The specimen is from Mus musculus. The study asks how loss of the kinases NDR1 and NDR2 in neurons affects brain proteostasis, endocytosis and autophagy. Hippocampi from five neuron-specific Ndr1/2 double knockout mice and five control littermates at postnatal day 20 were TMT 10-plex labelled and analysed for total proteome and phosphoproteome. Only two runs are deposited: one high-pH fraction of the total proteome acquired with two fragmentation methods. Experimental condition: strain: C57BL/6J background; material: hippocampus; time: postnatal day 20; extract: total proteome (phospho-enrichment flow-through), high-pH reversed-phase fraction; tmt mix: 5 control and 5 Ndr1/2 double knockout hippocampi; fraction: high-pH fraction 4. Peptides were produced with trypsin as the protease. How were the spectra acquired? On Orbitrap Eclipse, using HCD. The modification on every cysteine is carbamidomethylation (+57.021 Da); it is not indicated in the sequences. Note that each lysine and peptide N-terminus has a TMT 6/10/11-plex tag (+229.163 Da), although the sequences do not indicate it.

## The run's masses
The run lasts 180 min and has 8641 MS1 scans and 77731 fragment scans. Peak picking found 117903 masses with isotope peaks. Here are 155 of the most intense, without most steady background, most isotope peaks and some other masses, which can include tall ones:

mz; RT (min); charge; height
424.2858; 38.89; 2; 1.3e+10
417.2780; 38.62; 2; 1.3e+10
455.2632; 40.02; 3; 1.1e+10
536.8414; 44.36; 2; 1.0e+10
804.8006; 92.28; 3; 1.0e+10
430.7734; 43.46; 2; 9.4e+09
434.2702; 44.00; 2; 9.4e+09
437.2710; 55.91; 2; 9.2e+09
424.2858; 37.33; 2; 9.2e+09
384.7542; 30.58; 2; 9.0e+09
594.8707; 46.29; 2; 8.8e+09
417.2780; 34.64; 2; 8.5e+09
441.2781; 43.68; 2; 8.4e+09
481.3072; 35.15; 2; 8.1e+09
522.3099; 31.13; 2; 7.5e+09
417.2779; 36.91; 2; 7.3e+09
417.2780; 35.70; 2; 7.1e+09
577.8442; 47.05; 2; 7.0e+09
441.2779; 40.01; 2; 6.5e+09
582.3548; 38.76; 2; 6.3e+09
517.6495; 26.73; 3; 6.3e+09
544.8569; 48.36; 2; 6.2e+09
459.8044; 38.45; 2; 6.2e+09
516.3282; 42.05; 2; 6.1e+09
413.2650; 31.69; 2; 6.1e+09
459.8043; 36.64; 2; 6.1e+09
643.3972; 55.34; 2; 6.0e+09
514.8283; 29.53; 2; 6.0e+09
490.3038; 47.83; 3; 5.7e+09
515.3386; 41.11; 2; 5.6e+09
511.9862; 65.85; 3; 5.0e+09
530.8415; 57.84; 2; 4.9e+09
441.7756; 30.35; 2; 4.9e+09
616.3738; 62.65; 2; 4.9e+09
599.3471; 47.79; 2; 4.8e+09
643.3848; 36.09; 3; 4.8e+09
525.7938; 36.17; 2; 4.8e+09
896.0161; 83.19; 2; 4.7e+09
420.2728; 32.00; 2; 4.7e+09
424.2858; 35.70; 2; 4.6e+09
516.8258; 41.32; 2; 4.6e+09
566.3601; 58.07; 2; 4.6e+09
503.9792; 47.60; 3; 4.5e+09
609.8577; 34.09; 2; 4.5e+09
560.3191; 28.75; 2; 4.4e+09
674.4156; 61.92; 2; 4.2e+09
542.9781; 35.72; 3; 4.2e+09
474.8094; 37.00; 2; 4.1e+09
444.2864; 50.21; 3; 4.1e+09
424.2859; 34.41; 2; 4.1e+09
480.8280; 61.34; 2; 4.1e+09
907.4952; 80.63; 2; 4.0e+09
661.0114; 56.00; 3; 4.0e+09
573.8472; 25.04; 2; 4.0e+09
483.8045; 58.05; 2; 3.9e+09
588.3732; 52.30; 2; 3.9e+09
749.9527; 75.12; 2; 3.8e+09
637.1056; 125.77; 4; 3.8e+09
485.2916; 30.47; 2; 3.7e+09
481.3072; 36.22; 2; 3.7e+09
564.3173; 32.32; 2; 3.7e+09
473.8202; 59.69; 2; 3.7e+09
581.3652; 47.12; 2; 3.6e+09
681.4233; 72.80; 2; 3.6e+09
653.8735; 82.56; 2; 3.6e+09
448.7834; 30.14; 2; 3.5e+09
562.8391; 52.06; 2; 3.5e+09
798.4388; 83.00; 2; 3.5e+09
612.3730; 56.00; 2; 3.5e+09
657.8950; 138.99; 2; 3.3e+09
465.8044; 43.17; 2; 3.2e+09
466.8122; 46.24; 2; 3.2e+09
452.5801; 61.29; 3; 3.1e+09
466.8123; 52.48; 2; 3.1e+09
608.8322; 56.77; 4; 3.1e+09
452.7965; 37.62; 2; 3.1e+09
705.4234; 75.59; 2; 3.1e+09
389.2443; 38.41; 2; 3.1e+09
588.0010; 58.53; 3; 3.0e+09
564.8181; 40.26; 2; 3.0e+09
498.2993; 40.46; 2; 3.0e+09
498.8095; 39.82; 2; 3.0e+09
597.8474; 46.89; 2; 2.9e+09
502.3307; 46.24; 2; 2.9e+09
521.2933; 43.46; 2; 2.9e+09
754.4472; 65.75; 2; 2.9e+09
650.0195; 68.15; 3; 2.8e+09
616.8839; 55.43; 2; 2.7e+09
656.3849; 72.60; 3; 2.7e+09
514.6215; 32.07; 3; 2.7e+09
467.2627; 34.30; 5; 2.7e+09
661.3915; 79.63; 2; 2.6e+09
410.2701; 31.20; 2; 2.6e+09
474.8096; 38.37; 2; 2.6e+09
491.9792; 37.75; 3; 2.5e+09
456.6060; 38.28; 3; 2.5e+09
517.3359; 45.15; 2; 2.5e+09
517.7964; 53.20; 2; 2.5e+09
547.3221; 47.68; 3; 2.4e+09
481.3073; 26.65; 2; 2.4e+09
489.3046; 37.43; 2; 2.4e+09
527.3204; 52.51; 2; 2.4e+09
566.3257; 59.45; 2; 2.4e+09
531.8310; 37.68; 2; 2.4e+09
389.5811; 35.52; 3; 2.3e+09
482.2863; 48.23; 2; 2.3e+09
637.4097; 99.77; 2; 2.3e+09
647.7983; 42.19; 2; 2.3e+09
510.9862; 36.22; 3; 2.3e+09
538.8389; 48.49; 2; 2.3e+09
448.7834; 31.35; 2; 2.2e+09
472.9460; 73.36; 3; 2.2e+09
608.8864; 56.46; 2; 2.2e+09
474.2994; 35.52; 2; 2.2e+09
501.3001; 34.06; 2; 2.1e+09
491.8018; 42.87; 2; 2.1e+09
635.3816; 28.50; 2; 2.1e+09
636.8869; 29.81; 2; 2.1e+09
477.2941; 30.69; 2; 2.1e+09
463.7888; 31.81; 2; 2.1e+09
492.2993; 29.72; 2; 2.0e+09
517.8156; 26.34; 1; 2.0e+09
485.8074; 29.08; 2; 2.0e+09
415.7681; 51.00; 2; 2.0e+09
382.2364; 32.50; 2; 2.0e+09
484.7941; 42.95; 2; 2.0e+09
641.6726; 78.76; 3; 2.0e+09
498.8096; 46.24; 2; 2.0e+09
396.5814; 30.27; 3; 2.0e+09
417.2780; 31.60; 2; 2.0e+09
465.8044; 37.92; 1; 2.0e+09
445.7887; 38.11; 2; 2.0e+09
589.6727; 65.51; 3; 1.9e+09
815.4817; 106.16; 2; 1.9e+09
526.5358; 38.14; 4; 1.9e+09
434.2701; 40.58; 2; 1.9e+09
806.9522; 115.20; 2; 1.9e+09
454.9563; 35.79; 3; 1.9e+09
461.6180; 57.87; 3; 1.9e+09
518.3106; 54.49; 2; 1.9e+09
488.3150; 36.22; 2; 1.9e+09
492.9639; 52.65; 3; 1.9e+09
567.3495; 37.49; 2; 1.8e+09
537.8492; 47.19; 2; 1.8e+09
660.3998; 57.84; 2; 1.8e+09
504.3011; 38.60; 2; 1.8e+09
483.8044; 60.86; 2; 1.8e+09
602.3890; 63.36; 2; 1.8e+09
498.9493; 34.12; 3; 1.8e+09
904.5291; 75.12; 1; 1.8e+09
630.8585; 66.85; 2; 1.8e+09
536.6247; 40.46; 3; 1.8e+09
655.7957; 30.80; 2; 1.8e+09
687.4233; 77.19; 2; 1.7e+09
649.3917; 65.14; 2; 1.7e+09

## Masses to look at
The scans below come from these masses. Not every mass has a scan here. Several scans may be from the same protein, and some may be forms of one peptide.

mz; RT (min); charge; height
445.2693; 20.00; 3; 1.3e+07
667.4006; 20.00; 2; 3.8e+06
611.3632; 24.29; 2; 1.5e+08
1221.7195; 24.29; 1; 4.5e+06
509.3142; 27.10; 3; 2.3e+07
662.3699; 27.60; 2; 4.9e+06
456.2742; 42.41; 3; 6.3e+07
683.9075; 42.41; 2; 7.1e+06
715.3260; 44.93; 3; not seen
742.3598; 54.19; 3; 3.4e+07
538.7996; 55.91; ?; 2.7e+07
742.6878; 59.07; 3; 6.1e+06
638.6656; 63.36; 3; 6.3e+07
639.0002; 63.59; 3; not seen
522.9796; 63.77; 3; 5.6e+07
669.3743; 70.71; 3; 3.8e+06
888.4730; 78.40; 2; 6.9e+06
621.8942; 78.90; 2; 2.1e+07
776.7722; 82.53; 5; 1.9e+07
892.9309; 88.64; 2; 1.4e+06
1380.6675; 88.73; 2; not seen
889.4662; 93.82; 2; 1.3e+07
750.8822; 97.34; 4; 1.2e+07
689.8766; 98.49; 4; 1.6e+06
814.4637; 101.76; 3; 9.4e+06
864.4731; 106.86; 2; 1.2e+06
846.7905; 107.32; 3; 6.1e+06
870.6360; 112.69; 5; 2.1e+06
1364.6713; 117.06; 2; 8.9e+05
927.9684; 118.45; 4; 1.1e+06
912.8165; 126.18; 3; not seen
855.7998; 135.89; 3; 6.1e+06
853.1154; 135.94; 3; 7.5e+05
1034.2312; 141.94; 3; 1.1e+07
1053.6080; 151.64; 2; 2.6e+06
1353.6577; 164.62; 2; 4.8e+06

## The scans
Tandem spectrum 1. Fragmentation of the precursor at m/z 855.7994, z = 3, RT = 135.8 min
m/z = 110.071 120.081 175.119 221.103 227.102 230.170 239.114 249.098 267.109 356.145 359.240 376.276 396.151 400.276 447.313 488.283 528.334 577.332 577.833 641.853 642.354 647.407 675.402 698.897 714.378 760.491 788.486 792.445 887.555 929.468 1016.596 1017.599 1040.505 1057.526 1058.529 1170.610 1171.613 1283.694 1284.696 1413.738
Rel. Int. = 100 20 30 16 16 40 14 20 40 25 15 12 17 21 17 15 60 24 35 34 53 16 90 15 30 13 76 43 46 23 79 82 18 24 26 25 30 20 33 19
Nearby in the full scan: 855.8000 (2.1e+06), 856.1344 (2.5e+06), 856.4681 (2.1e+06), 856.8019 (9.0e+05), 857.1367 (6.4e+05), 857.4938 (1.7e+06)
Ranking:
  GIQFLVEHELLQNTPEEIAR (prob. 99%)
Protein: Cytohesin-2 (Cyth2, P63034)
Annotated peaks:
175.12	y1
359.24	y3
488.28	y4
714.38	y6
929.47	y8
1057.53	y9
1170.61	y10
1283.69	y11
642.35	y11++
400.28	b2
528.33	b3
675.40	b4
788.49	b5
887.56	b6
1016.60	b7
577.33	b8++
641.85	b9++
1040.51	y9-NH3
647.41	a4
760.49	a5
227.10	int PE
239.11	int EH-CO
249.10	int EH-H2O
267.11	int EH
356.15	int PEE
396.15	int EHE
110.07	imm(H)
120.08	imm(F)
230.17	tag ion
1017.60	b7 iso1
1058.53	y9 iso1
1171.61	y10 iso1

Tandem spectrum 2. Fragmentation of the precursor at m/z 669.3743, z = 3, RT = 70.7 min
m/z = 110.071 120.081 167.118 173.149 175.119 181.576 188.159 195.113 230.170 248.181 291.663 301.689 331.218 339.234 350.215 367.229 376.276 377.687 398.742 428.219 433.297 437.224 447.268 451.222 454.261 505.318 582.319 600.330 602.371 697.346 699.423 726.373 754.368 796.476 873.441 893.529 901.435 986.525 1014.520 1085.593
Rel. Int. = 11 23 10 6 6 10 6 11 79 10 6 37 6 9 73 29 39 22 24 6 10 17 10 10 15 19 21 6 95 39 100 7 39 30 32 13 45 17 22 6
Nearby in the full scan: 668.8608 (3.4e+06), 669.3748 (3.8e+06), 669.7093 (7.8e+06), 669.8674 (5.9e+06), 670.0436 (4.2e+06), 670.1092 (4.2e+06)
Ranking:
  HSQN(deam)GFIVPPPPEK (prob. 99%)
Protein: Sorting nexin-1 (Snx1, Q9WV80)
Annotated peaks:
376.28	y1
505.32	y2
602.37	y3
301.69	y3++
699.42	y4
350.22	y4++
796.48	y5
398.74	y5++
893.53	y6
447.27	y6++
367.23	b1
454.26	b2
582.32	b3
291.66	b3++
697.35	b4
754.37	b5
377.69	b5++
901.44	b6
451.22	b6++
1014.52	b7
339.23	a1
726.37	a5
873.44	a6
986.53	a7
167.12	int PP-CO
195.11	int PP
110.07	imm(H)
120.08	imm(F)
230.17	tag ion

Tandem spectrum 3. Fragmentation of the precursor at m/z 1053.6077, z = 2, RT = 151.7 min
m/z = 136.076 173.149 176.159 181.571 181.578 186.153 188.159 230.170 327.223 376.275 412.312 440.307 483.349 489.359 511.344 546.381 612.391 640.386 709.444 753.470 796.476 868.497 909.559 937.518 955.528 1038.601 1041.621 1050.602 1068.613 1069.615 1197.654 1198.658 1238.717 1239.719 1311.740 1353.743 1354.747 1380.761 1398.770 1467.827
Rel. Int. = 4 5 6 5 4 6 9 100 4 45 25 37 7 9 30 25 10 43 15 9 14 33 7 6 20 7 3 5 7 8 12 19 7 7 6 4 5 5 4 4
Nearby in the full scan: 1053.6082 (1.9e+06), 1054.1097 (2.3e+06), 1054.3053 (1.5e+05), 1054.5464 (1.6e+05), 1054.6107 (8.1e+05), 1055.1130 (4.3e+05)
Ranking:
  PLAEIDSIELSYGIK (prob. 99%)
Protein: Tenascin (Tnc, Q80YX1)
Annotated peaks:
376.28	y1
489.36	y2
546.38	y3
709.44	y4
796.48	y5
909.56	y6
1038.60	y7
1238.72	y9
1353.74	y10
327.22	b1
440.31	b2
511.34	b3
640.39	b4
753.47	b5
868.50	b6
955.53	b7
1068.61	b8
1197.65	b9
937.52	b7-H2O
1050.60	b8-H2O
412.31	a2
483.35	a3
612.39	a4
136.08	imm(Y)
230.17	tag ion
1069.62	b8 iso1
1239.72	y9 iso1
1354.75	y10 iso1

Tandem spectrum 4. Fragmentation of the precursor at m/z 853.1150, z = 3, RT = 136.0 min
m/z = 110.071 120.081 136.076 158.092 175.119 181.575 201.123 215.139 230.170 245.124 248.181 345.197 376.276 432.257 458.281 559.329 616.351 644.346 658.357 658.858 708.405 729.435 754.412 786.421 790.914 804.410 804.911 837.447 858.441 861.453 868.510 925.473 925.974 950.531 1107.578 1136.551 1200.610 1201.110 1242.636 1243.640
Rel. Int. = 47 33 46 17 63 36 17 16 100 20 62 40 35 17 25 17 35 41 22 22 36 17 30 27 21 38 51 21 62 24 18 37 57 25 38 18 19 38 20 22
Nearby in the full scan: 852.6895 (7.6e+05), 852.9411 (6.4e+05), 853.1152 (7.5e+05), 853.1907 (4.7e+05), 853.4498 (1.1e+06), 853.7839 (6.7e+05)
Ranking:
  DITGLREATEYEIELYGISR (prob. 99%)
Protein: Tenascin (Tnc, Q80YX1)
Annotated peaks:
175.12	y1
432.26	y4
708.41	y6
837.45	y7
950.53	y8
1242.64	y10
345.20	b1
458.28	b2
559.33	b3
616.35	b4
729.44	b5
658.36	b10++
804.41	b12++
925.47	b14++
158.09	y1-NH3
245.12	y2-NH3
868.51	b6-NH3
136.08	imm(Y)
230.17	tag ion
658.86	b10++ iso1
804.91	b12++ iso1
925.97	b14++ iso1
1243.64	y10 iso1

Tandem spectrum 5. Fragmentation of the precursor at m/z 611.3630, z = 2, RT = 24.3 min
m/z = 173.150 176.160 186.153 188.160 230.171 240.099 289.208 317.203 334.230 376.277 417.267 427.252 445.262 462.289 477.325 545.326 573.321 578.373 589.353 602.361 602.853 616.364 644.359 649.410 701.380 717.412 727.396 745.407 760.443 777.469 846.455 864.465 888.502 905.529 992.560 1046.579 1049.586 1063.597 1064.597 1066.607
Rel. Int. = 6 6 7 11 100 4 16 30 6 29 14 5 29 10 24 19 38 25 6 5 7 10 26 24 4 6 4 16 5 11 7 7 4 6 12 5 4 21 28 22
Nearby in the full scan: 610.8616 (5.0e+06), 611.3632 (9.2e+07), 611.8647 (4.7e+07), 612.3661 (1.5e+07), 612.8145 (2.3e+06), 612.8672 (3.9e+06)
Ranking:
  SQQATTK (prob. 99%)
Protein: Tenascin (Tnc, Q80YX1)
Annotated peaks:
376.28	y1
477.33	y2
578.37	y3
649.41	y4
777.47	y5
905.53	y6
317.20	b1
445.26	b2
573.32	b3
644.36	b4
745.41	b5
846.46	b6
760.44	y5-NH3
888.50	y6-NH3
427.25	b2-H2O
727.40	b5-H2O
289.21	a1
417.27	a2
545.33	a3
616.36	a4
717.41	a5
602.36	precursor-H2O++
602.85	precursor-NH3++
230.17	tag ion

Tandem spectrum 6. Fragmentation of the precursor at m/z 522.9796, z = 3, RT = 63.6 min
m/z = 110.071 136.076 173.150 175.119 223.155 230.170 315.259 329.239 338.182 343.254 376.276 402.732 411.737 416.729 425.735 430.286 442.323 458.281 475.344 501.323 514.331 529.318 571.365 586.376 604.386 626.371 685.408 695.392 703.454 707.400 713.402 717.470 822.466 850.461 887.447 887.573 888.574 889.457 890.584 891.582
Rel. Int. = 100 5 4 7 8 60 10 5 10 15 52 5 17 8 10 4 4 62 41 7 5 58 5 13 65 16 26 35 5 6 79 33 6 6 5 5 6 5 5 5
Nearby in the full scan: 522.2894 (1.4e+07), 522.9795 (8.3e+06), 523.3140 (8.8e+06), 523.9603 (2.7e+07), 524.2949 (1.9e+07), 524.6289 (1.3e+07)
Ranking:
  LDAPSHIEVK (prob. 99%)
Protein: Tenascin (Tnc, Q80YX1)
Annotated peaks:
376.28	y1
475.34	y2
604.39	y3
717.47	y4
343.25	b1
458.28	b2
529.32	b3
626.37	b4
713.40	b5
850.46	b6
425.74	b6++
586.38	y3-H2O
695.39	b5-H2O
416.73	b6-H2O++
315.26	a1
430.29	a2
501.32	a3
685.41	a5
822.47	a6
338.18	int SHI
110.07	imm(H)
230.17	tag ion

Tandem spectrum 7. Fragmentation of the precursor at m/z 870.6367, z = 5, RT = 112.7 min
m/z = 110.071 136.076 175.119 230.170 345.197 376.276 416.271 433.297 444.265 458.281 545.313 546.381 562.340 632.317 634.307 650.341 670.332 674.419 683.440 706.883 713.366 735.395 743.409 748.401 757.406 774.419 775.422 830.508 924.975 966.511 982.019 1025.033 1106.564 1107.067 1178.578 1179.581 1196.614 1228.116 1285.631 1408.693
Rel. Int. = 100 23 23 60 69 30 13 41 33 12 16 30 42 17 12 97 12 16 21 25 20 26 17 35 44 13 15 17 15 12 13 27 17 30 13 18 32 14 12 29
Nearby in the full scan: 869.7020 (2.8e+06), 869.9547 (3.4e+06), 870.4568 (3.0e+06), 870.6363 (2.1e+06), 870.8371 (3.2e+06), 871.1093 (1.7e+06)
Ranking:
  DVPGDRTTIDLTHEDNQYSIGNLRPDTEYEVSLISR at M+1 (prob. 85%)
Protein: Tenascin (Tnc, Q80YX1)
Annotated peaks:
175.12	y1
674.42	y6
1196.61	y10
1408.69	y12
924.98	y16++
1025.03	y18++
1106.56	y19++
345.20	b1
444.27	b2
713.37	b5
650.34	b10++
706.88	b11++
757.41	b12++
632.32	b15+++
670.33	b16+++
1179.58	y10-NH3
748.40	b12-H2O++
416.27	a2
110.07	imm(H)
136.08	imm(Y)
230.17	tag ion
1107.07	y19++ iso1

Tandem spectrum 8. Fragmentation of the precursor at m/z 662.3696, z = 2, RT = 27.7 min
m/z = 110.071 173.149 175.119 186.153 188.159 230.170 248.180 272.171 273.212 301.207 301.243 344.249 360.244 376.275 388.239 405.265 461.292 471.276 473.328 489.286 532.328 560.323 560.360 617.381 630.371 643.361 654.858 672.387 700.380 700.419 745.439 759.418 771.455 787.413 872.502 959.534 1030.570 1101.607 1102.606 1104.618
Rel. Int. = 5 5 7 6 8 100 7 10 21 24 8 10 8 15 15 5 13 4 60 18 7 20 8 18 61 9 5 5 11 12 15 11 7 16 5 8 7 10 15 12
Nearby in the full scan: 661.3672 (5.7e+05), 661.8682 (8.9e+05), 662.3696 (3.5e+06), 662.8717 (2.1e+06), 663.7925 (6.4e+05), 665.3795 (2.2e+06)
Ranking:
  ASTAM(ox)GSPK (prob. 99%)
Protein: a variant or close relative of Tenascin (Tnc, Q80YX1)
Annotated peaks:
376.28	y1
473.33	y2
560.36	y3
617.38	y4
301.21	b1
388.24	b2
489.29	b3
560.32	b4
700.42	y5-CH4SO
771.46	y6-CH4SO
872.50	y7-CH4SO
959.53	y8-CH4SO
471.28	b3-H2O
643.36	b5-CH4SO
700.38	b6-CH4SO
787.41	b7-CH4SO
273.21	a1
360.24	a2
461.29	a3
532.33	a4
630.37	precursor-CH4SO++
230.17	tag ion

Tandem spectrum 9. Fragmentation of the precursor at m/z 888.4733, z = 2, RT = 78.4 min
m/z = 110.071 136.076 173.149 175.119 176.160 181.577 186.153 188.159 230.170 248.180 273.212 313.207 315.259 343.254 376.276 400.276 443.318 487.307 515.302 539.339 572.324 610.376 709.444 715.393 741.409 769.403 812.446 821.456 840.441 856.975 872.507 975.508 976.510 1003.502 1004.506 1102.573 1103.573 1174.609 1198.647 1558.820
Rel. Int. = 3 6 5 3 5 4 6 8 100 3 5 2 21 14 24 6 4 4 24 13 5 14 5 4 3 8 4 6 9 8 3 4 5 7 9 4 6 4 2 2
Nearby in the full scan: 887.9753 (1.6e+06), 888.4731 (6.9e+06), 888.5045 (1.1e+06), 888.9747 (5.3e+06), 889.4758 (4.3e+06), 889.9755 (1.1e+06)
Ranking:
  IGDGM(ox)NAYVAYK (prob. 99%)
Protein: Sorting nexin-1 (Snx1, Q9WV80)
Annotated peaks:
376.28	y1
539.34	y2
610.38	y3
709.44	y4
872.51	y5
343.25	b1
400.28	b2
515.30	b3
572.32	b4
769.40	b6-CH4SO
840.44	b7-CH4SO
1003.50	b8-CH4SO
1102.57	b9-CH4SO
315.26	a1
487.31	a3
136.08	imm(Y)
230.17	tag ion

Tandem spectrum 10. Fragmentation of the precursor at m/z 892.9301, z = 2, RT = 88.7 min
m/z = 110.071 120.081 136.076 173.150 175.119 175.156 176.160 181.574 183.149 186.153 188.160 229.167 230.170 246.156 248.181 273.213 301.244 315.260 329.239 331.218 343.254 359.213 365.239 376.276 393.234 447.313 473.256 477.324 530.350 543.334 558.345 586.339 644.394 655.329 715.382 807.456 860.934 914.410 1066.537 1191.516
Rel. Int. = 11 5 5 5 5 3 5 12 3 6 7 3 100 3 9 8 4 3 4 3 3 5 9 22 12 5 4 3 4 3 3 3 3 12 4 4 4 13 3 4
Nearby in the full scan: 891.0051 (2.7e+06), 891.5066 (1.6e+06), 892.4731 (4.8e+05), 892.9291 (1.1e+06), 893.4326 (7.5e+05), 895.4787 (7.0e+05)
Ranking:
  YFDSGDYNM(ox)AK (prob. 99%)
Protein: Alpha-endosulfine (Ensa, P60840) (or a close relative)
Annotated peaks:
376.28	y1
447.31	y2
393.23	b1
655.33	b3
914.41	b6
1191.52	b8
530.35	y3-CH4SO
644.39	y4-CH4SO
807.46	y5-CH4SO
1066.54	y8-CH4SO
365.24	a1
860.93	precursor-CH4SO++
120.08	imm(F)
136.08	imm(Y)
230.17	tag ion

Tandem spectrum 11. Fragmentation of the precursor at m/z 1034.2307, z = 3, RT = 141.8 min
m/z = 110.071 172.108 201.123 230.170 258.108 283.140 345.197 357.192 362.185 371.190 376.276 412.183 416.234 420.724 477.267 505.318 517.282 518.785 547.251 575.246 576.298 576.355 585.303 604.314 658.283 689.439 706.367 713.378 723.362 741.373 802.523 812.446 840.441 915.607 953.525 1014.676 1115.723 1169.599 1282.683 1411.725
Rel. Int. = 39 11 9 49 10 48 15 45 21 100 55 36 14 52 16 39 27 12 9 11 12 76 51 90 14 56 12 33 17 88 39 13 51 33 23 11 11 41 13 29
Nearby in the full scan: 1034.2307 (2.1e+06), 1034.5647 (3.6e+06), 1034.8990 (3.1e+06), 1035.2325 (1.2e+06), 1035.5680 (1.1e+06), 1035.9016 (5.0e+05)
Ranking:
  DATSHVLTDLEPGQEYTVLLIAEK (prob. 99%)
Protein: Tenascin (Tnc, Q80YX1)
Annotated peaks:
376.28	y1
505.32	y2
576.36	y3
689.44	y4
802.52	y5
915.61	y6
1014.68	y7
1115.72	y8
345.20	b1
416.23	b2
517.28	b3
604.31	b4
741.37	b5
371.19	b5++
840.44	b6
420.72	b6++
953.53	b7
477.27	b7++
1169.60	b9
585.30	b9++
1282.68	b10
1411.73	b11
706.37	b11++
723.36	b5-H2O
362.19	b5-H2O++
518.79	b8-H2O++
576.30	b9-H2O++
713.38	a5
812.45	a6
201.12	int TV
258.11	int QE
283.14	int PGQ
412.18	int EPGQ
575.25	int PGQEY
110.07	imm(H)
230.17	tag ion

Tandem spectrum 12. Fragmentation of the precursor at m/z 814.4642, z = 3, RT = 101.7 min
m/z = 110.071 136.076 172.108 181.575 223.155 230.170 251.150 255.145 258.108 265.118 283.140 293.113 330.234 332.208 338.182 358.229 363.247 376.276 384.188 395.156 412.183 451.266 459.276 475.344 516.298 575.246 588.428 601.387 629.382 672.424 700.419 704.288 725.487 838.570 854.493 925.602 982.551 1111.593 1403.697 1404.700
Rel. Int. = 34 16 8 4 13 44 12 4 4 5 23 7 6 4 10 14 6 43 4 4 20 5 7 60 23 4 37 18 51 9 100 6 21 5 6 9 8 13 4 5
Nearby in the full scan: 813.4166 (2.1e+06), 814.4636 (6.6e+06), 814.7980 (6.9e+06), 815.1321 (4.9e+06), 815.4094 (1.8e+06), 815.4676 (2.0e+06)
Ranking:
  QTGLAPGQEYEISLHIVK (prob. 99%)
Protein: Tenascin (Tnc, Q80YX1)
Annotated peaks:
376.28	y1
475.34	y2
588.43	y3
725.49	y4
363.25	y4++
838.57	y5
925.60	y6
358.23	b1
459.28	b2
516.30	b3
629.38	b4
700.42	b5
854.49	b7
982.55	b8
1111.59	b9
1403.70	b11
330.23	a1
601.39	a4
672.42	a5
223.16	int LH-CO
251.15	int LH
258.11	int QE
265.12	int EY-CO
283.14	int PGQ
293.11	int EY
338.18	int SLH
412.18	int PGQE
451.27	int ISLH
575.25	int PGQEY
704.29	int PGQEYE
110.07	imm(H)
136.08	imm(Y)
230.17	tag ion
1404.70	b11 iso1

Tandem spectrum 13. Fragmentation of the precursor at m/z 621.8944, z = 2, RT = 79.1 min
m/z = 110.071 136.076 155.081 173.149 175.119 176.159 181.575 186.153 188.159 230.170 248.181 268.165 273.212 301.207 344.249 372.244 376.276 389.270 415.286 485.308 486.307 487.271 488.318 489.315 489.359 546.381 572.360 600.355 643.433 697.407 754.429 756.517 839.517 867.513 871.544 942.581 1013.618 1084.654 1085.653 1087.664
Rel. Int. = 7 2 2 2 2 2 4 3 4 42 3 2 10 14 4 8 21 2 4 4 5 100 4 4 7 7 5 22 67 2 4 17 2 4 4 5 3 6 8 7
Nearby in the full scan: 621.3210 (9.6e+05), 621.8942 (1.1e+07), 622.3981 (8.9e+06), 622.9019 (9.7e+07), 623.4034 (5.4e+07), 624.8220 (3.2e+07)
Ranking:
  AADIPGLK (prob. 99%)
Protein: Tenascin (Tnc, Q80YX1)
Annotated peaks:
376.28	y1
489.36	y2
546.38	y3
643.43	y4
756.52	y5
871.54	y6
942.58	y7
301.21	b1
372.24	b2
487.27	b3
600.36	b4
697.41	b5
754.43	b6
867.51	b7
273.21	a1
344.25	a2
572.36	a4
839.52	a7
155.08	int PG
268.17	int IPG
230.17	tag ion

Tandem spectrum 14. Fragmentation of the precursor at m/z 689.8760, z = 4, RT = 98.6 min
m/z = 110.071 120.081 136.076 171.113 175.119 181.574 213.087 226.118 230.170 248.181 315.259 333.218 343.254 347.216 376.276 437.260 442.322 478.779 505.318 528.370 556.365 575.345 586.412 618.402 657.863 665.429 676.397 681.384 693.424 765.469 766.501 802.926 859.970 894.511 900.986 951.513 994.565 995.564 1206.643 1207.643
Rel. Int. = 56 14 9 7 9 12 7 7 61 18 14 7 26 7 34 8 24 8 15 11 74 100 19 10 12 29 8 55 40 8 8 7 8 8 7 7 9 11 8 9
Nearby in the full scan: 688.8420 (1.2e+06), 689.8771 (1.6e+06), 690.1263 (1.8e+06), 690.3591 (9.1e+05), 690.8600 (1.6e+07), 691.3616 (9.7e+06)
Ranking:
  IVNHPTM(ox)LQDPDVREFLEK at M+1 (prob. 95%)
Protein: Sorting nexin-1 (Snx1, Q9WV80)
Annotated peaks:
376.28	y1
505.32	y2
618.40	y3
765.47	y4
894.51	y5
575.35	y7++
681.38	y9++
802.93	y11++
343.25	b1
442.32	b2
556.37	b3
693.42	b4
347.22	b4++
676.40	b4-NH3
437.26	b6-H2O++
315.26	a1
528.37	a3
665.43	a4
213.09	int DP
110.07	imm(H)
120.08	imm(F)
230.17	tag ion

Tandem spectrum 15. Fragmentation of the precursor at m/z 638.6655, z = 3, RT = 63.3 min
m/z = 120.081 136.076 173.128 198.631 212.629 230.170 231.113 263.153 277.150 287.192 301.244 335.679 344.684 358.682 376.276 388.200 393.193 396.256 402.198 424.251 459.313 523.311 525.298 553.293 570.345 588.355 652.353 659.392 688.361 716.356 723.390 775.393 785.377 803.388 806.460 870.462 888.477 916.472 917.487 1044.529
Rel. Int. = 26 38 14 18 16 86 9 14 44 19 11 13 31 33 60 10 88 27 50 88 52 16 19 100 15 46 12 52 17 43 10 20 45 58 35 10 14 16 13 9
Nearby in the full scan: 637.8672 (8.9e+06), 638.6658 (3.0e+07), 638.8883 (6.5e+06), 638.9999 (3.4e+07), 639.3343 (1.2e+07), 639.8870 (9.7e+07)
Ranking:
  GHEYSIQFAEM(ox)K (prob. 99%)
Protein: Tenascin (Tnc, Q80YX1)
Annotated peaks:
376.28	y1
523.31	y2
652.35	y3
723.39	y4
870.46	y5
287.19	b1
424.25	b2
212.63	b2++
553.29	b3
277.15	b3++
716.36	b4
358.68	b4++
803.39	b5
402.20	b5++
916.47	b6
1044.53	b7
459.31	y2-CH4SO
588.36	y3-CH4SO
659.39	y4-CH4SO
806.46	y5-CH4SO
785.38	b5-H2O
393.19	b5-H2O++
396.26	a2
525.30	a3
688.36	a4
775.39	a5
888.48	a6
120.08	imm(F)
136.08	imm(Y)
230.17	tag ion

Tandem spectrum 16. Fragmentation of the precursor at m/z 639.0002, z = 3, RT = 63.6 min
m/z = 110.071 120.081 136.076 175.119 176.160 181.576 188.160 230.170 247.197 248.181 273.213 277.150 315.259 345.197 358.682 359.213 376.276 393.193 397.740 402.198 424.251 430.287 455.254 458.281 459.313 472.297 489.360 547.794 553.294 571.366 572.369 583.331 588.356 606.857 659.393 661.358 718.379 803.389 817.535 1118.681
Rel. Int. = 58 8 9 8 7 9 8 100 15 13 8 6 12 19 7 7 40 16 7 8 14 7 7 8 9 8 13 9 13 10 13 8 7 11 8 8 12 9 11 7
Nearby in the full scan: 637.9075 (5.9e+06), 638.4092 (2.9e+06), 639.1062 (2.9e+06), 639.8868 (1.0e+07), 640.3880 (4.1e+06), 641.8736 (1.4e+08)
Ranking:
  GHEYSIQFAEM(ox)K at M+1 (prob. 45%)
Protein: Tenascin (Tnc, Q80YX1), if the peptide is right
Annotated peaks:
376.28	y1
424.25	b2
553.29	b3
277.15	b3++
358.68	b4++
803.39	b5
402.20	b5++
459.31	y2-CH4SO
588.36	y3-CH4SO
659.39	y4-CH4SO
547.79	y7-NH3++
393.19	b5-H2O++
110.07	imm(H)
120.08	imm(F)
136.08	imm(Y)
230.17	tag ion

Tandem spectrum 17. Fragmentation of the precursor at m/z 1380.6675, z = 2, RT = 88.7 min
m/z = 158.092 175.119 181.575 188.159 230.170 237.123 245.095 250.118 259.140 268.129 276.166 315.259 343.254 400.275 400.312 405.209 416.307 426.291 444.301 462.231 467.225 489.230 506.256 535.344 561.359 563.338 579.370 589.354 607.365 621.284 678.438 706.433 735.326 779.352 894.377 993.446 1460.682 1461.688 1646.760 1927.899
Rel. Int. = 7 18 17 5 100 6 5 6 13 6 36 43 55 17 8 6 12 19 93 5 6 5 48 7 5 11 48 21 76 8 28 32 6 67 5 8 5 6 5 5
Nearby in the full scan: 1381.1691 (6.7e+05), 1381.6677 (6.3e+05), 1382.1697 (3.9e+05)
Ranking:
  ITYVPM(ox)TGGAPSM(ox)VTVDGTDTETR (prob. 99%)
Protein: Tenascin (Tnc, Q80YX1)
Annotated peaks:
175.12	y1
276.17	y2
405.21	y3
506.26	y4
621.28	y5
779.35	y7
894.38	y8
993.45	y9
343.25	b1
444.30	b2
607.37	b3
706.43	b4
158.09	y1-NH3
259.14	y2-NH3
489.23	y4-NH3
1460.68	y14-CH4SO
426.29	b2-H2O
589.35	b3-H2O
315.26	a1
416.31	a2
579.37	a3
678.44	a4
245.10	int PM(ox)
230.17	tag ion
1461.69	y14-CH4SO iso1

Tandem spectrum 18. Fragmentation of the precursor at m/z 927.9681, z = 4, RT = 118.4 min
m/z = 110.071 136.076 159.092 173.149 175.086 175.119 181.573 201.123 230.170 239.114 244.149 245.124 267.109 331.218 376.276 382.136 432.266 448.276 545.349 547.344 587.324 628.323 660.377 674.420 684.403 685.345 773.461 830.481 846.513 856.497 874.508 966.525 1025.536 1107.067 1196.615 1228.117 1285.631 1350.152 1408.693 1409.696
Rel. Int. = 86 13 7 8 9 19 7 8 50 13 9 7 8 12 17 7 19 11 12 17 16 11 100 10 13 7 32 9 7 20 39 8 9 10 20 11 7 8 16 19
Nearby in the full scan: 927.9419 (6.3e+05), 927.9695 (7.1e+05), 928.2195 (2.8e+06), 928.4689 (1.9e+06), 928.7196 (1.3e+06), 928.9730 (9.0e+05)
Ranking:
  TTIDLTHEDNQYSIGNLRPDTEYEVSLISR (prob. 90%)
Protein: Tenascin (Tnc, Q80YX1)
Annotated peaks:
175.12	y1
674.42	y6
966.53	y8
1196.62	y10
1408.69	y12
331.22	b1
432.27	b2
545.35	b3
660.38	b4
773.46	b5
874.51	b6
628.32	b9++
685.35	b10++
245.12	y2-NH3
856.50	b6-H2O
846.51	a6
201.12	int SI
239.11	int TH
267.11	int HE
382.14	int HED
110.07	imm(H)
136.08	imm(Y)
230.17	tag ion
1409.70	y12 iso1

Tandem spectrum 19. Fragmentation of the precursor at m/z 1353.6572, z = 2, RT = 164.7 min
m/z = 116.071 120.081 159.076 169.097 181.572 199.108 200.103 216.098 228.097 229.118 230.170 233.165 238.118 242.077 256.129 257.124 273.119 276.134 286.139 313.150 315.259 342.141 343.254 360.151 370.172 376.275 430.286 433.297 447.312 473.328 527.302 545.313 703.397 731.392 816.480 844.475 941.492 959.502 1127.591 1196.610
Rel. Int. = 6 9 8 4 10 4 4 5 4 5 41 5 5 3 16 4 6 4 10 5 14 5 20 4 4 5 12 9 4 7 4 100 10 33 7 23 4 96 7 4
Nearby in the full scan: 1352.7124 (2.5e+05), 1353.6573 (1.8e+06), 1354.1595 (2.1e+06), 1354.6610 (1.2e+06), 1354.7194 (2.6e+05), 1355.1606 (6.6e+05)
Ranking: none found

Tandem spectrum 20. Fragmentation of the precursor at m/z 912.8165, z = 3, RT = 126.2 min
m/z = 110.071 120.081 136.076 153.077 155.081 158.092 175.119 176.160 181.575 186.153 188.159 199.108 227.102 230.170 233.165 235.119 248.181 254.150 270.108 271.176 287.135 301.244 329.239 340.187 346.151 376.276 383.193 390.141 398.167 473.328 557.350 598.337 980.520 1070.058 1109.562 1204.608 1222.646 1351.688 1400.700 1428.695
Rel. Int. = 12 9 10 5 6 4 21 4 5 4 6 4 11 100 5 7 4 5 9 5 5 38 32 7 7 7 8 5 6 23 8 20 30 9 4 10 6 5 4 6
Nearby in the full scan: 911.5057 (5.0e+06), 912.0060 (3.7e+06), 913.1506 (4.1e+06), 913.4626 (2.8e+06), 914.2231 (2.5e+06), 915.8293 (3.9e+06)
Ranking:
  VPGDQTSTTIRELEPGVEYFIR (prob. 90%)
Protein: Tenascin (Tnc, Q80YX1)
Annotated peaks:
175.12	y1
980.52	y8
1109.56	y9
1222.65	y10
1351.69	y11
1204.61	y21++
329.24	b1
598.34	b4
1070.06	b18++
158.09	y1-NH3
271.18	y2-NH3
301.24	a1
155.08	int PG
199.11	int EP-CO
227.10	int EP
254.15	int PGV
270.11	int PGD
340.19	int LEP
383.19	int EPGV
398.17	int PGDQ
120.08	imm(F)
136.08	imm(Y)
230.17	tag ion

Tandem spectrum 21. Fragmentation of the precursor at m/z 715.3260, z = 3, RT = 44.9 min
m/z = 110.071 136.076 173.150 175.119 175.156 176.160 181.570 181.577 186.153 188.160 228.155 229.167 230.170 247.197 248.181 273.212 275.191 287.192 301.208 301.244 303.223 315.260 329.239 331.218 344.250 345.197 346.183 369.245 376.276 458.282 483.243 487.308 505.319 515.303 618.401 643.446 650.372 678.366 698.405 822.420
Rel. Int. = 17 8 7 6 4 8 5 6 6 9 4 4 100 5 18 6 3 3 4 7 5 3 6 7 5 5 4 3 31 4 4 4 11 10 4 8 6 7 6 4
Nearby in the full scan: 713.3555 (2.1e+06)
Ranking:
  VEGYSGTAGDSMNYHNGR (prob. 90%)
Protein: Tenascin (Tnc, Q80YX1)
Annotated peaks:
175.12	y1
346.18	y3
483.24	y4
329.24	b1
458.28	b2
515.30	b3
678.37	b4
822.42	b6
301.24	a1
487.31	a3
650.37	a4
110.07	imm(H)
136.08	imm(Y)
230.17	tag ion

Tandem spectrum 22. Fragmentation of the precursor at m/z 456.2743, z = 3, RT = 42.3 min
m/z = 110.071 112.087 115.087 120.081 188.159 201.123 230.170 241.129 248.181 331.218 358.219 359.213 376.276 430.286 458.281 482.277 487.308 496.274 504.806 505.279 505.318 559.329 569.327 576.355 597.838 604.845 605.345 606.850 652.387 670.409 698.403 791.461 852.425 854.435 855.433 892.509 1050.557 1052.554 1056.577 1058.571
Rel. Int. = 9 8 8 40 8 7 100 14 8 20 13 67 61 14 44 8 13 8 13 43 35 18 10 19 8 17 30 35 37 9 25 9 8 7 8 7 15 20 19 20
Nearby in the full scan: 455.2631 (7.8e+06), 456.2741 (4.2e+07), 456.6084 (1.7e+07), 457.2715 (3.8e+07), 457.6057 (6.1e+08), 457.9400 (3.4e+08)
Ranking:
  EVTRFEK (prob. 99%)
Protein: Sorting nexin-1 (Snx1, Q9WV80)
Annotated peaks:
376.28	y1
505.32	y2
652.39	y3
504.81	y6++
359.21	b1
458.28	b2
559.33	b3
358.22	b4++
496.27	b6++
487.31	y2-H2O
791.46	y4-NH3
892.51	y5-NH3
698.40	b4-NH3
331.22	a1
430.29	a2
201.12	int VT
112.09	imm(R-NH3)
120.08	imm(F)
230.17	tag ion

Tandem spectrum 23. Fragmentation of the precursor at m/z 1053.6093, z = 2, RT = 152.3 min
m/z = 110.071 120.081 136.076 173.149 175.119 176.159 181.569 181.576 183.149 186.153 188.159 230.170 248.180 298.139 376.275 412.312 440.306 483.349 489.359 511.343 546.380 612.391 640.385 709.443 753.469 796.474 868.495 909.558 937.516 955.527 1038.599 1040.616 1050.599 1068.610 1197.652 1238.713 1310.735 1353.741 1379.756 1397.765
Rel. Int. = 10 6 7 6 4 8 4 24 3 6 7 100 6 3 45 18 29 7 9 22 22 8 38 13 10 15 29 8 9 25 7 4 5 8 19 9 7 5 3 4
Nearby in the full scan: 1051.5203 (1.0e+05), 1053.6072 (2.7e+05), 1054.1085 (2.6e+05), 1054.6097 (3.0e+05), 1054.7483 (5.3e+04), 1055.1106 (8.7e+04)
The same precursor as scan 3. The peaks in common include scan 3's y2, y3, y4, y5, y6, y7, y9 and y10.
Ranking:
  PLAEIDSIELSYGIK (prob. 99%)
Protein: Tenascin (Tnc, Q80YX1)
Annotated peaks:
376.28	y1
489.36	y2
546.38	y3
709.44	y4
796.47	y5
909.56	y6
1038.60	y7
1238.71	y9
1353.74	y10
440.31	b2
511.34	b3
640.39	b4
753.47	b5
868.50	b6
955.53	b7
1068.61	b8
1197.65	b9
1310.74	b10
1397.77	b11
937.52	b7-H2O
1050.60	b8-H2O
1379.76	b11-H2O
412.31	a2
483.35	a3
612.39	a4
1040.62	a8
136.08	imm(Y)
230.17	tag ion

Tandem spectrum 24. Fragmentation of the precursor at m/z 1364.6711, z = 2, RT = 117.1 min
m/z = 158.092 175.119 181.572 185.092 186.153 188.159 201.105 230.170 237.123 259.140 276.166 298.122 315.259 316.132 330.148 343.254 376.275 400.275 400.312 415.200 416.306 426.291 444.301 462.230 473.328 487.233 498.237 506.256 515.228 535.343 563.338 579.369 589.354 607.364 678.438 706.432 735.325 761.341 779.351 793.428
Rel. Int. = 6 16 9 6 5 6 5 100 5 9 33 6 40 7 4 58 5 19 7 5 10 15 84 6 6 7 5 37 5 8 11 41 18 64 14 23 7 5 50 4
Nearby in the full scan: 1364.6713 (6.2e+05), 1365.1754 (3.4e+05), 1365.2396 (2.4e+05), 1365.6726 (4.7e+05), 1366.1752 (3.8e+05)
Against scan 17, this peptide measures about 31.99 Da lighter. Recurring here: scan 17's b1, b2, b3, b4, y1, y2, y4 and y7.
Ranking:
  ITYVPMTGGAPSMVTVDGTDTETR (prob. 90%)
Protein: Tenascin (Tnc, Q80YX1)
Annotated peaks:
175.12	y1
276.17	y2
506.26	y4
779.35	y7
343.25	b1
444.30	b2
607.36	b3
706.43	b4
158.09	y1-NH3
259.14	y2-NH3
761.34	y7-H2O
426.29	b2-H2O
589.35	b3-H2O
315.26	a1
416.31	a2
579.37	a3
678.44	a4
185.09	int PS
298.12	int PSM-H2O
316.13	int PSM
330.15	int PMT
415.20	int PSMV
515.23	int PMTGGA
230.17	tag ion

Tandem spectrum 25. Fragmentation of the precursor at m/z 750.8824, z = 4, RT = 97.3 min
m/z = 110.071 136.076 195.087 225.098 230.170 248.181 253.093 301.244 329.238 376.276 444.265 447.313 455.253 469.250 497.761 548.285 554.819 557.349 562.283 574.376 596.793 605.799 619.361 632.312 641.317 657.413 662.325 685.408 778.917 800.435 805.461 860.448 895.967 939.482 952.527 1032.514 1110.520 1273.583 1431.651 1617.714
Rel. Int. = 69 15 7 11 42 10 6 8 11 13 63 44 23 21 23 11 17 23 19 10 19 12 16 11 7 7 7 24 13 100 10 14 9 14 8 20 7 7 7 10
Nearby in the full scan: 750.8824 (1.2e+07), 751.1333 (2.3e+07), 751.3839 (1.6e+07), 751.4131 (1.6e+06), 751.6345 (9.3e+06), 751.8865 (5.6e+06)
Ranking:
  VDLQDHGESAYAVYDRFSVGDAK (prob. 99%)
Protein: Tenascin (Tnc, Q80YX1)
Annotated peaks:
376.28	y1
447.31	y2
619.36	y4
805.46	y6
952.53	y7
554.82	y8++
778.92	y12++
860.45	y13++
895.97	y14++
939.48	y15++
1032.51	y17++
329.24	b1
444.27	b2
557.35	b3
685.41	b4
800.44	b5
469.25	b6++
497.76	b7++
562.28	b8++
605.80	b9++
641.32	b10++
596.79	b9-H2O++
632.31	b10-H2O++
301.24	a1
657.41	a4
195.09	int HG
225.10	int DH-CO
253.09	int DH
110.07	imm(H)
136.08	imm(Y)
230.17	tag ion

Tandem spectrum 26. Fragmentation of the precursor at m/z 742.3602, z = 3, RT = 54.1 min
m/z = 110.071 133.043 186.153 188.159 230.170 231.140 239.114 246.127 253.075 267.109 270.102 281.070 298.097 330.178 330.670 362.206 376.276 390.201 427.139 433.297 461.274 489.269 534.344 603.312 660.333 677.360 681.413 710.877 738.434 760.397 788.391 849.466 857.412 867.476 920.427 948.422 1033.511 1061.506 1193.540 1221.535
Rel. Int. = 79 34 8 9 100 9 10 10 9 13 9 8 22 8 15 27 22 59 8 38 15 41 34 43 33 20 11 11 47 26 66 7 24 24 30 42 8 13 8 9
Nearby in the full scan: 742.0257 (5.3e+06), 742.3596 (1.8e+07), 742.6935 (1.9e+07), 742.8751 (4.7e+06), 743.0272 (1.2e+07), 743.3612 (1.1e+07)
Ranking:
  CVNGQCICHEGFTGK (prob. 99%)
Protein: Tenascin (Tnc, Q80YX1)
Annotated peaks:
376.28	y1
433.30	y2
534.34	y3
681.41	y4
738.43	y5
867.48	y6
390.20	b1
489.27	b2
603.31	b3
660.33	b4
788.39	b5
948.42	b6
1061.51	b7
1221.54	b8
849.47	y6-H2O
362.21	a1
461.27	a2
760.40	a5
920.43	a6
1033.51	a7
1193.54	a8
239.11	int HE-CO
267.11	int HE
270.10	int CH-CO
298.10	int CH
427.14	int CHE
110.07	imm(H)
133.04	imm(C(cam))
230.17	tag ion

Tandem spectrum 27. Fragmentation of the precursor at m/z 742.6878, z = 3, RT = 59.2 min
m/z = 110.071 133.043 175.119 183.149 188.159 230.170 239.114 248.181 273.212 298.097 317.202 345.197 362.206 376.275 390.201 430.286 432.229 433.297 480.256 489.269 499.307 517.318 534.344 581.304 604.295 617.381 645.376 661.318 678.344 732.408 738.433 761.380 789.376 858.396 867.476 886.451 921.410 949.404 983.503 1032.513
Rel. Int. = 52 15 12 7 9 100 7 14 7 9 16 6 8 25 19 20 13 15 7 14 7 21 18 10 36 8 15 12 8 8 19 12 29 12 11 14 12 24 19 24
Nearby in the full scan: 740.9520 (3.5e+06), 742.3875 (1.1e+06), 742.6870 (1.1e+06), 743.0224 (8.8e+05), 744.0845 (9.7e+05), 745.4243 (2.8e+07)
Against scan 26, this peptide measures about 0.98 Da heavier. Recurring here: that scan's b1, b2, y1, y2, y3, y5 and y6. Moved by the same mass: that scan's b3 to 604.30, b4 to 661.32, b5 to 789.38, b6 to 949.40.
Ranking:
  CVN(deam)GQCICHEGFTGK (prob. 99%)
Protein: Tenascin (Tnc, Q80YX1)
Annotated peaks:
376.28	y1
433.30	y2
534.34	y3
738.43	y5
867.48	y6
390.20	b1
489.27	b2
604.30	b3
661.32	b4
789.38	b5
949.40	b6
517.32	y3-NH3
362.21	a1
761.38	a5
921.41	a6
298.10	int CH
110.07	imm(H)
133.04	imm(C(cam))
230.17	tag ion

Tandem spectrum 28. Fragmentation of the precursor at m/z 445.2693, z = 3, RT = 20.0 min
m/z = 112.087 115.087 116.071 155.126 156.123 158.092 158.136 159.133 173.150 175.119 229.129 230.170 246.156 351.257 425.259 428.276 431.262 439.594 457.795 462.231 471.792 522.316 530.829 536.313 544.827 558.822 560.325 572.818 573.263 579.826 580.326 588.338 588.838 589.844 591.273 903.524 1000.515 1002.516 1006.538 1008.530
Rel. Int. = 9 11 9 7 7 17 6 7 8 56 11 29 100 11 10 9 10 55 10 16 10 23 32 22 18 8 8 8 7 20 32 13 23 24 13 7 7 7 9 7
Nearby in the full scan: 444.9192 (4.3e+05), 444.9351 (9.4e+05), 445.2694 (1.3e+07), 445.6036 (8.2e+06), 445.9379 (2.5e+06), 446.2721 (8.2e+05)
Ranking:
  KRESEAR (prob. 99%)
Protein: Sorting nexin-1 (Snx1, Q9WV80)
Annotated peaks:
175.12	y1
246.16	y2
462.23	y4
591.27	y5
544.83	b5++
158.09	y1-NH3
229.13	y2-NH3
573.26	y5-H2O
428.28	b3-NH3++
471.79	b4-NH3++
536.31	b5-NH3++
439.59	precursor-NH3+++
112.09	imm(R-NH3)
230.17	tag ion

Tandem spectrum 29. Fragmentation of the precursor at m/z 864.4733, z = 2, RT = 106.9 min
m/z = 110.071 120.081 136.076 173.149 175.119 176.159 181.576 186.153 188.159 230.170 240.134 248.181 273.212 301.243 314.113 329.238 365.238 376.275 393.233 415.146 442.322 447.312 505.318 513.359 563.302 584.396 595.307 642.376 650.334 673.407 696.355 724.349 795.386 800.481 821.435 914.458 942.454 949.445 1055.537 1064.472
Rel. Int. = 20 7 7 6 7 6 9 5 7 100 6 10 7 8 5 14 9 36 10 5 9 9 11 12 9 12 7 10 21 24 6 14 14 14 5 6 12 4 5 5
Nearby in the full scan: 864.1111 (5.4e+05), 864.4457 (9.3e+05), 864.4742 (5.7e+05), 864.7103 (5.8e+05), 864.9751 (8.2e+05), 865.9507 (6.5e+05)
Ranking:
  YW(ox)EAFLPEAK (prob. 90%)
Protein: Sorting nexin-1 (Snx1, Q9WV80) (or a close relative)
Annotated peaks:
376.28	y1
447.31	y2
673.41	y4
393.23	b1
595.31	b2
724.35	b3
795.39	b4
942.45	b5
1055.54	b6
365.24	a1
696.36	a3
914.46	a5
120.08	imm(F)
136.08	imm(Y)
230.17	tag ion

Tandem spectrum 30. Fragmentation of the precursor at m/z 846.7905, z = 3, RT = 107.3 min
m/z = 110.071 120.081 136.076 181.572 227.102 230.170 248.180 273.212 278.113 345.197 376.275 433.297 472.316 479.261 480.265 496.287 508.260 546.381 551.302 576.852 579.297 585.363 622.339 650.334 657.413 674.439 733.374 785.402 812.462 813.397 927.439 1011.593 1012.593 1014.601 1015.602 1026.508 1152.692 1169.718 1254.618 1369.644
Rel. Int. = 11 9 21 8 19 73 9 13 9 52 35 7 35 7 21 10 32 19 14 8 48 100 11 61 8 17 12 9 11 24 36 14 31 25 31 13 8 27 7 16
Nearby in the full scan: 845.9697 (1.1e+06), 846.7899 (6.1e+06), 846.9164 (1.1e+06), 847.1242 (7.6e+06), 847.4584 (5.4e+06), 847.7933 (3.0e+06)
Ranking:
  DYAAYNVLDDPELRQGIK (prob. 99%)
Protein: Glutaredoxin-related protein 5, mitochondrial (Glrx5, Q80Y14)
Annotated peaks:
376.28	y1
546.38	y3
674.44	y4
472.32	y6++
1169.72	y8
585.36	y8++
345.20	b1
508.26	b2
579.30	b3
650.33	b4
813.40	b5
927.44	b6
1026.51	b7
1254.62	b9
1369.64	b10
657.41	y4-NH3
1152.69	y8-NH3
576.85	y8-NH3++
480.27	a2
551.30	a3
622.34	a4
785.40	a5
227.10	int PE
278.11	int YN
496.29	int PELR
136.08	imm(Y)
230.17	tag ion

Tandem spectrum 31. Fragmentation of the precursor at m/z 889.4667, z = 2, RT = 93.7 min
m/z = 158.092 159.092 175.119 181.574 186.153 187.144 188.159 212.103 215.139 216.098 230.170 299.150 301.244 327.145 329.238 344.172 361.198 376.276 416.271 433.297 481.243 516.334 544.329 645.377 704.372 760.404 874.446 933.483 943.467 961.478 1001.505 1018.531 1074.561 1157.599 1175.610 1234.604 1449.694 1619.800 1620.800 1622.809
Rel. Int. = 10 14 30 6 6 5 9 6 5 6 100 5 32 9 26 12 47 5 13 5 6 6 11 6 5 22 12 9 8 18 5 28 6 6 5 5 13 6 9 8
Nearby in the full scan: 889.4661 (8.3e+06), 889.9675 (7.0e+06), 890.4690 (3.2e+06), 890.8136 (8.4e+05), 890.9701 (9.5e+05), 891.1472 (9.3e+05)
Ranking:
  VSQTDNSITLEWR (prob. 99%)
Protein: Tenascin (Tnc, Q80YX1)
Annotated peaks:
175.12	y1
361.20	y2
704.37	y5
1018.53	y8
1234.60	y10
1449.69	y12
329.24	b1
416.27	b2
544.33	b3
645.38	b4
760.40	b5
874.45	b6
961.48	b7
1074.56	b8
1175.61	b9
158.09	y1-NH3
344.17	y2-NH3
1001.51	y8-NH3
943.47	b7-H2O
1157.60	b9-H2O
301.24	a1
516.33	a3
933.48	a7
187.14	int IT-CO
215.14	int IT
216.10	int SQ
159.09	imm(W)
230.17	tag ion

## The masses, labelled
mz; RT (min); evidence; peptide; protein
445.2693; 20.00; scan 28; KRESEAR; Snx1
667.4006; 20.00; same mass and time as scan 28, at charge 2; KRESEAR; Snx1
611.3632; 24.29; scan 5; SQQATTK; Tnc
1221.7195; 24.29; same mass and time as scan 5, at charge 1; SQQATTK; Tnc
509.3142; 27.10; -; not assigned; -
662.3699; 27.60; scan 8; ASTAM(ox)GSPK; a variant or close relative of Tnc
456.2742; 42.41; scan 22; EVTRFEK; Snx1
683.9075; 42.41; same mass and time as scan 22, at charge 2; EVTRFEK; Snx1
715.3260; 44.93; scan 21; VEGYSGTAGDSMNYHNGR; Tnc
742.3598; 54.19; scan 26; CVNGQCICHEGFTGK; Tnc
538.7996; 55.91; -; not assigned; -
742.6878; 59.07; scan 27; CVN(deam)GQCICHEGFTGK; Tnc
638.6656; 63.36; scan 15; GHEYSIQFAEM(ox)K; Tnc
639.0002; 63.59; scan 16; GHEYSIQFAEM(ox)K at M+1 (only a guess); Tnc, if the peptide is right
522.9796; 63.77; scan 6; LDAPSHIEVK; Tnc
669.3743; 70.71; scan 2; HSQN(deam)GFIVPPPPEK; Snx1
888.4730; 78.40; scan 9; IGDGM(ox)NAYVAYK; Snx1
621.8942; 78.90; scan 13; AADIPGLK; Tnc
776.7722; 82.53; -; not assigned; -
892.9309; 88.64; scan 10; YFDSGDYNM(ox)AK; Ensa (or a close relative)
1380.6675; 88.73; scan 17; ITYVPM(ox)TGGAPSM(ox)VTVDGTDTETR; Tnc
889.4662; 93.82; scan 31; VSQTDNSITLEWR; Tnc
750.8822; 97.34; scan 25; VDLQDHGESAYAVYDRFSVGDAK; Tnc
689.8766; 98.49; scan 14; IVNHPTM(ox)LQDPDVREFLEK at M+1; Snx1
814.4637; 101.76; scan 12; QTGLAPGQEYEISLHIVK; Tnc
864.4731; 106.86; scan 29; YW(ox)EAFLPEAK; Snx1 (or a close relative)
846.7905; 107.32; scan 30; DYAAYNVLDDPELRQGIK; Glrx5
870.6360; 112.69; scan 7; DVPGDRTTIDLTHEDNQYSIGNLRPDTEYEVSLISR at M+1; Tnc
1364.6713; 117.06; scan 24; ITYVPMTGGAPSMVTVDGTDTETR; Tnc
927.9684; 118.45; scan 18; TTIDLTHEDNQYSIGNLRPDTEYEVSLISR; Tnc
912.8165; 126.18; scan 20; VPGDQTSTTIRELEPGVEYFIR; Tnc
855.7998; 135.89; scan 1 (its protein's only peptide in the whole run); GIQFLVEHELLQNTPEEIAR; Cyth2 (rests on one peptide)
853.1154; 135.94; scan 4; DITGLREATEYEIELYGISR; Tnc
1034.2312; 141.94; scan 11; DATSHVLTDLEPGQEYTVLLIAEK; Tnc
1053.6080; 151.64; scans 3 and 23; PLAEIDSIELSYGIK; Tnc
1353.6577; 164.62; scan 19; not assigned; -

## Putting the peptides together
- Scans 2, 9, 14, 22, 28 and 29: 6 peptides of Sorting nexin-1 (Snx1, Q9WV80). These scans cover residues 155-166, 201-214, 249-267, 430-436, 477-483 and 510-519 of its 522 residues. 1 of the peptides could also come from a close relative.
- Scans 3, 4, 5, 6, 7, 8, 11, 12, 13, 15, 17, 18, 20, 21, 23, 24, 25, 26, 27 and 31: 17 peptides of Tenascin (Tnc, Q80YX1) or of its close relatives. Scan 16 may belong here too.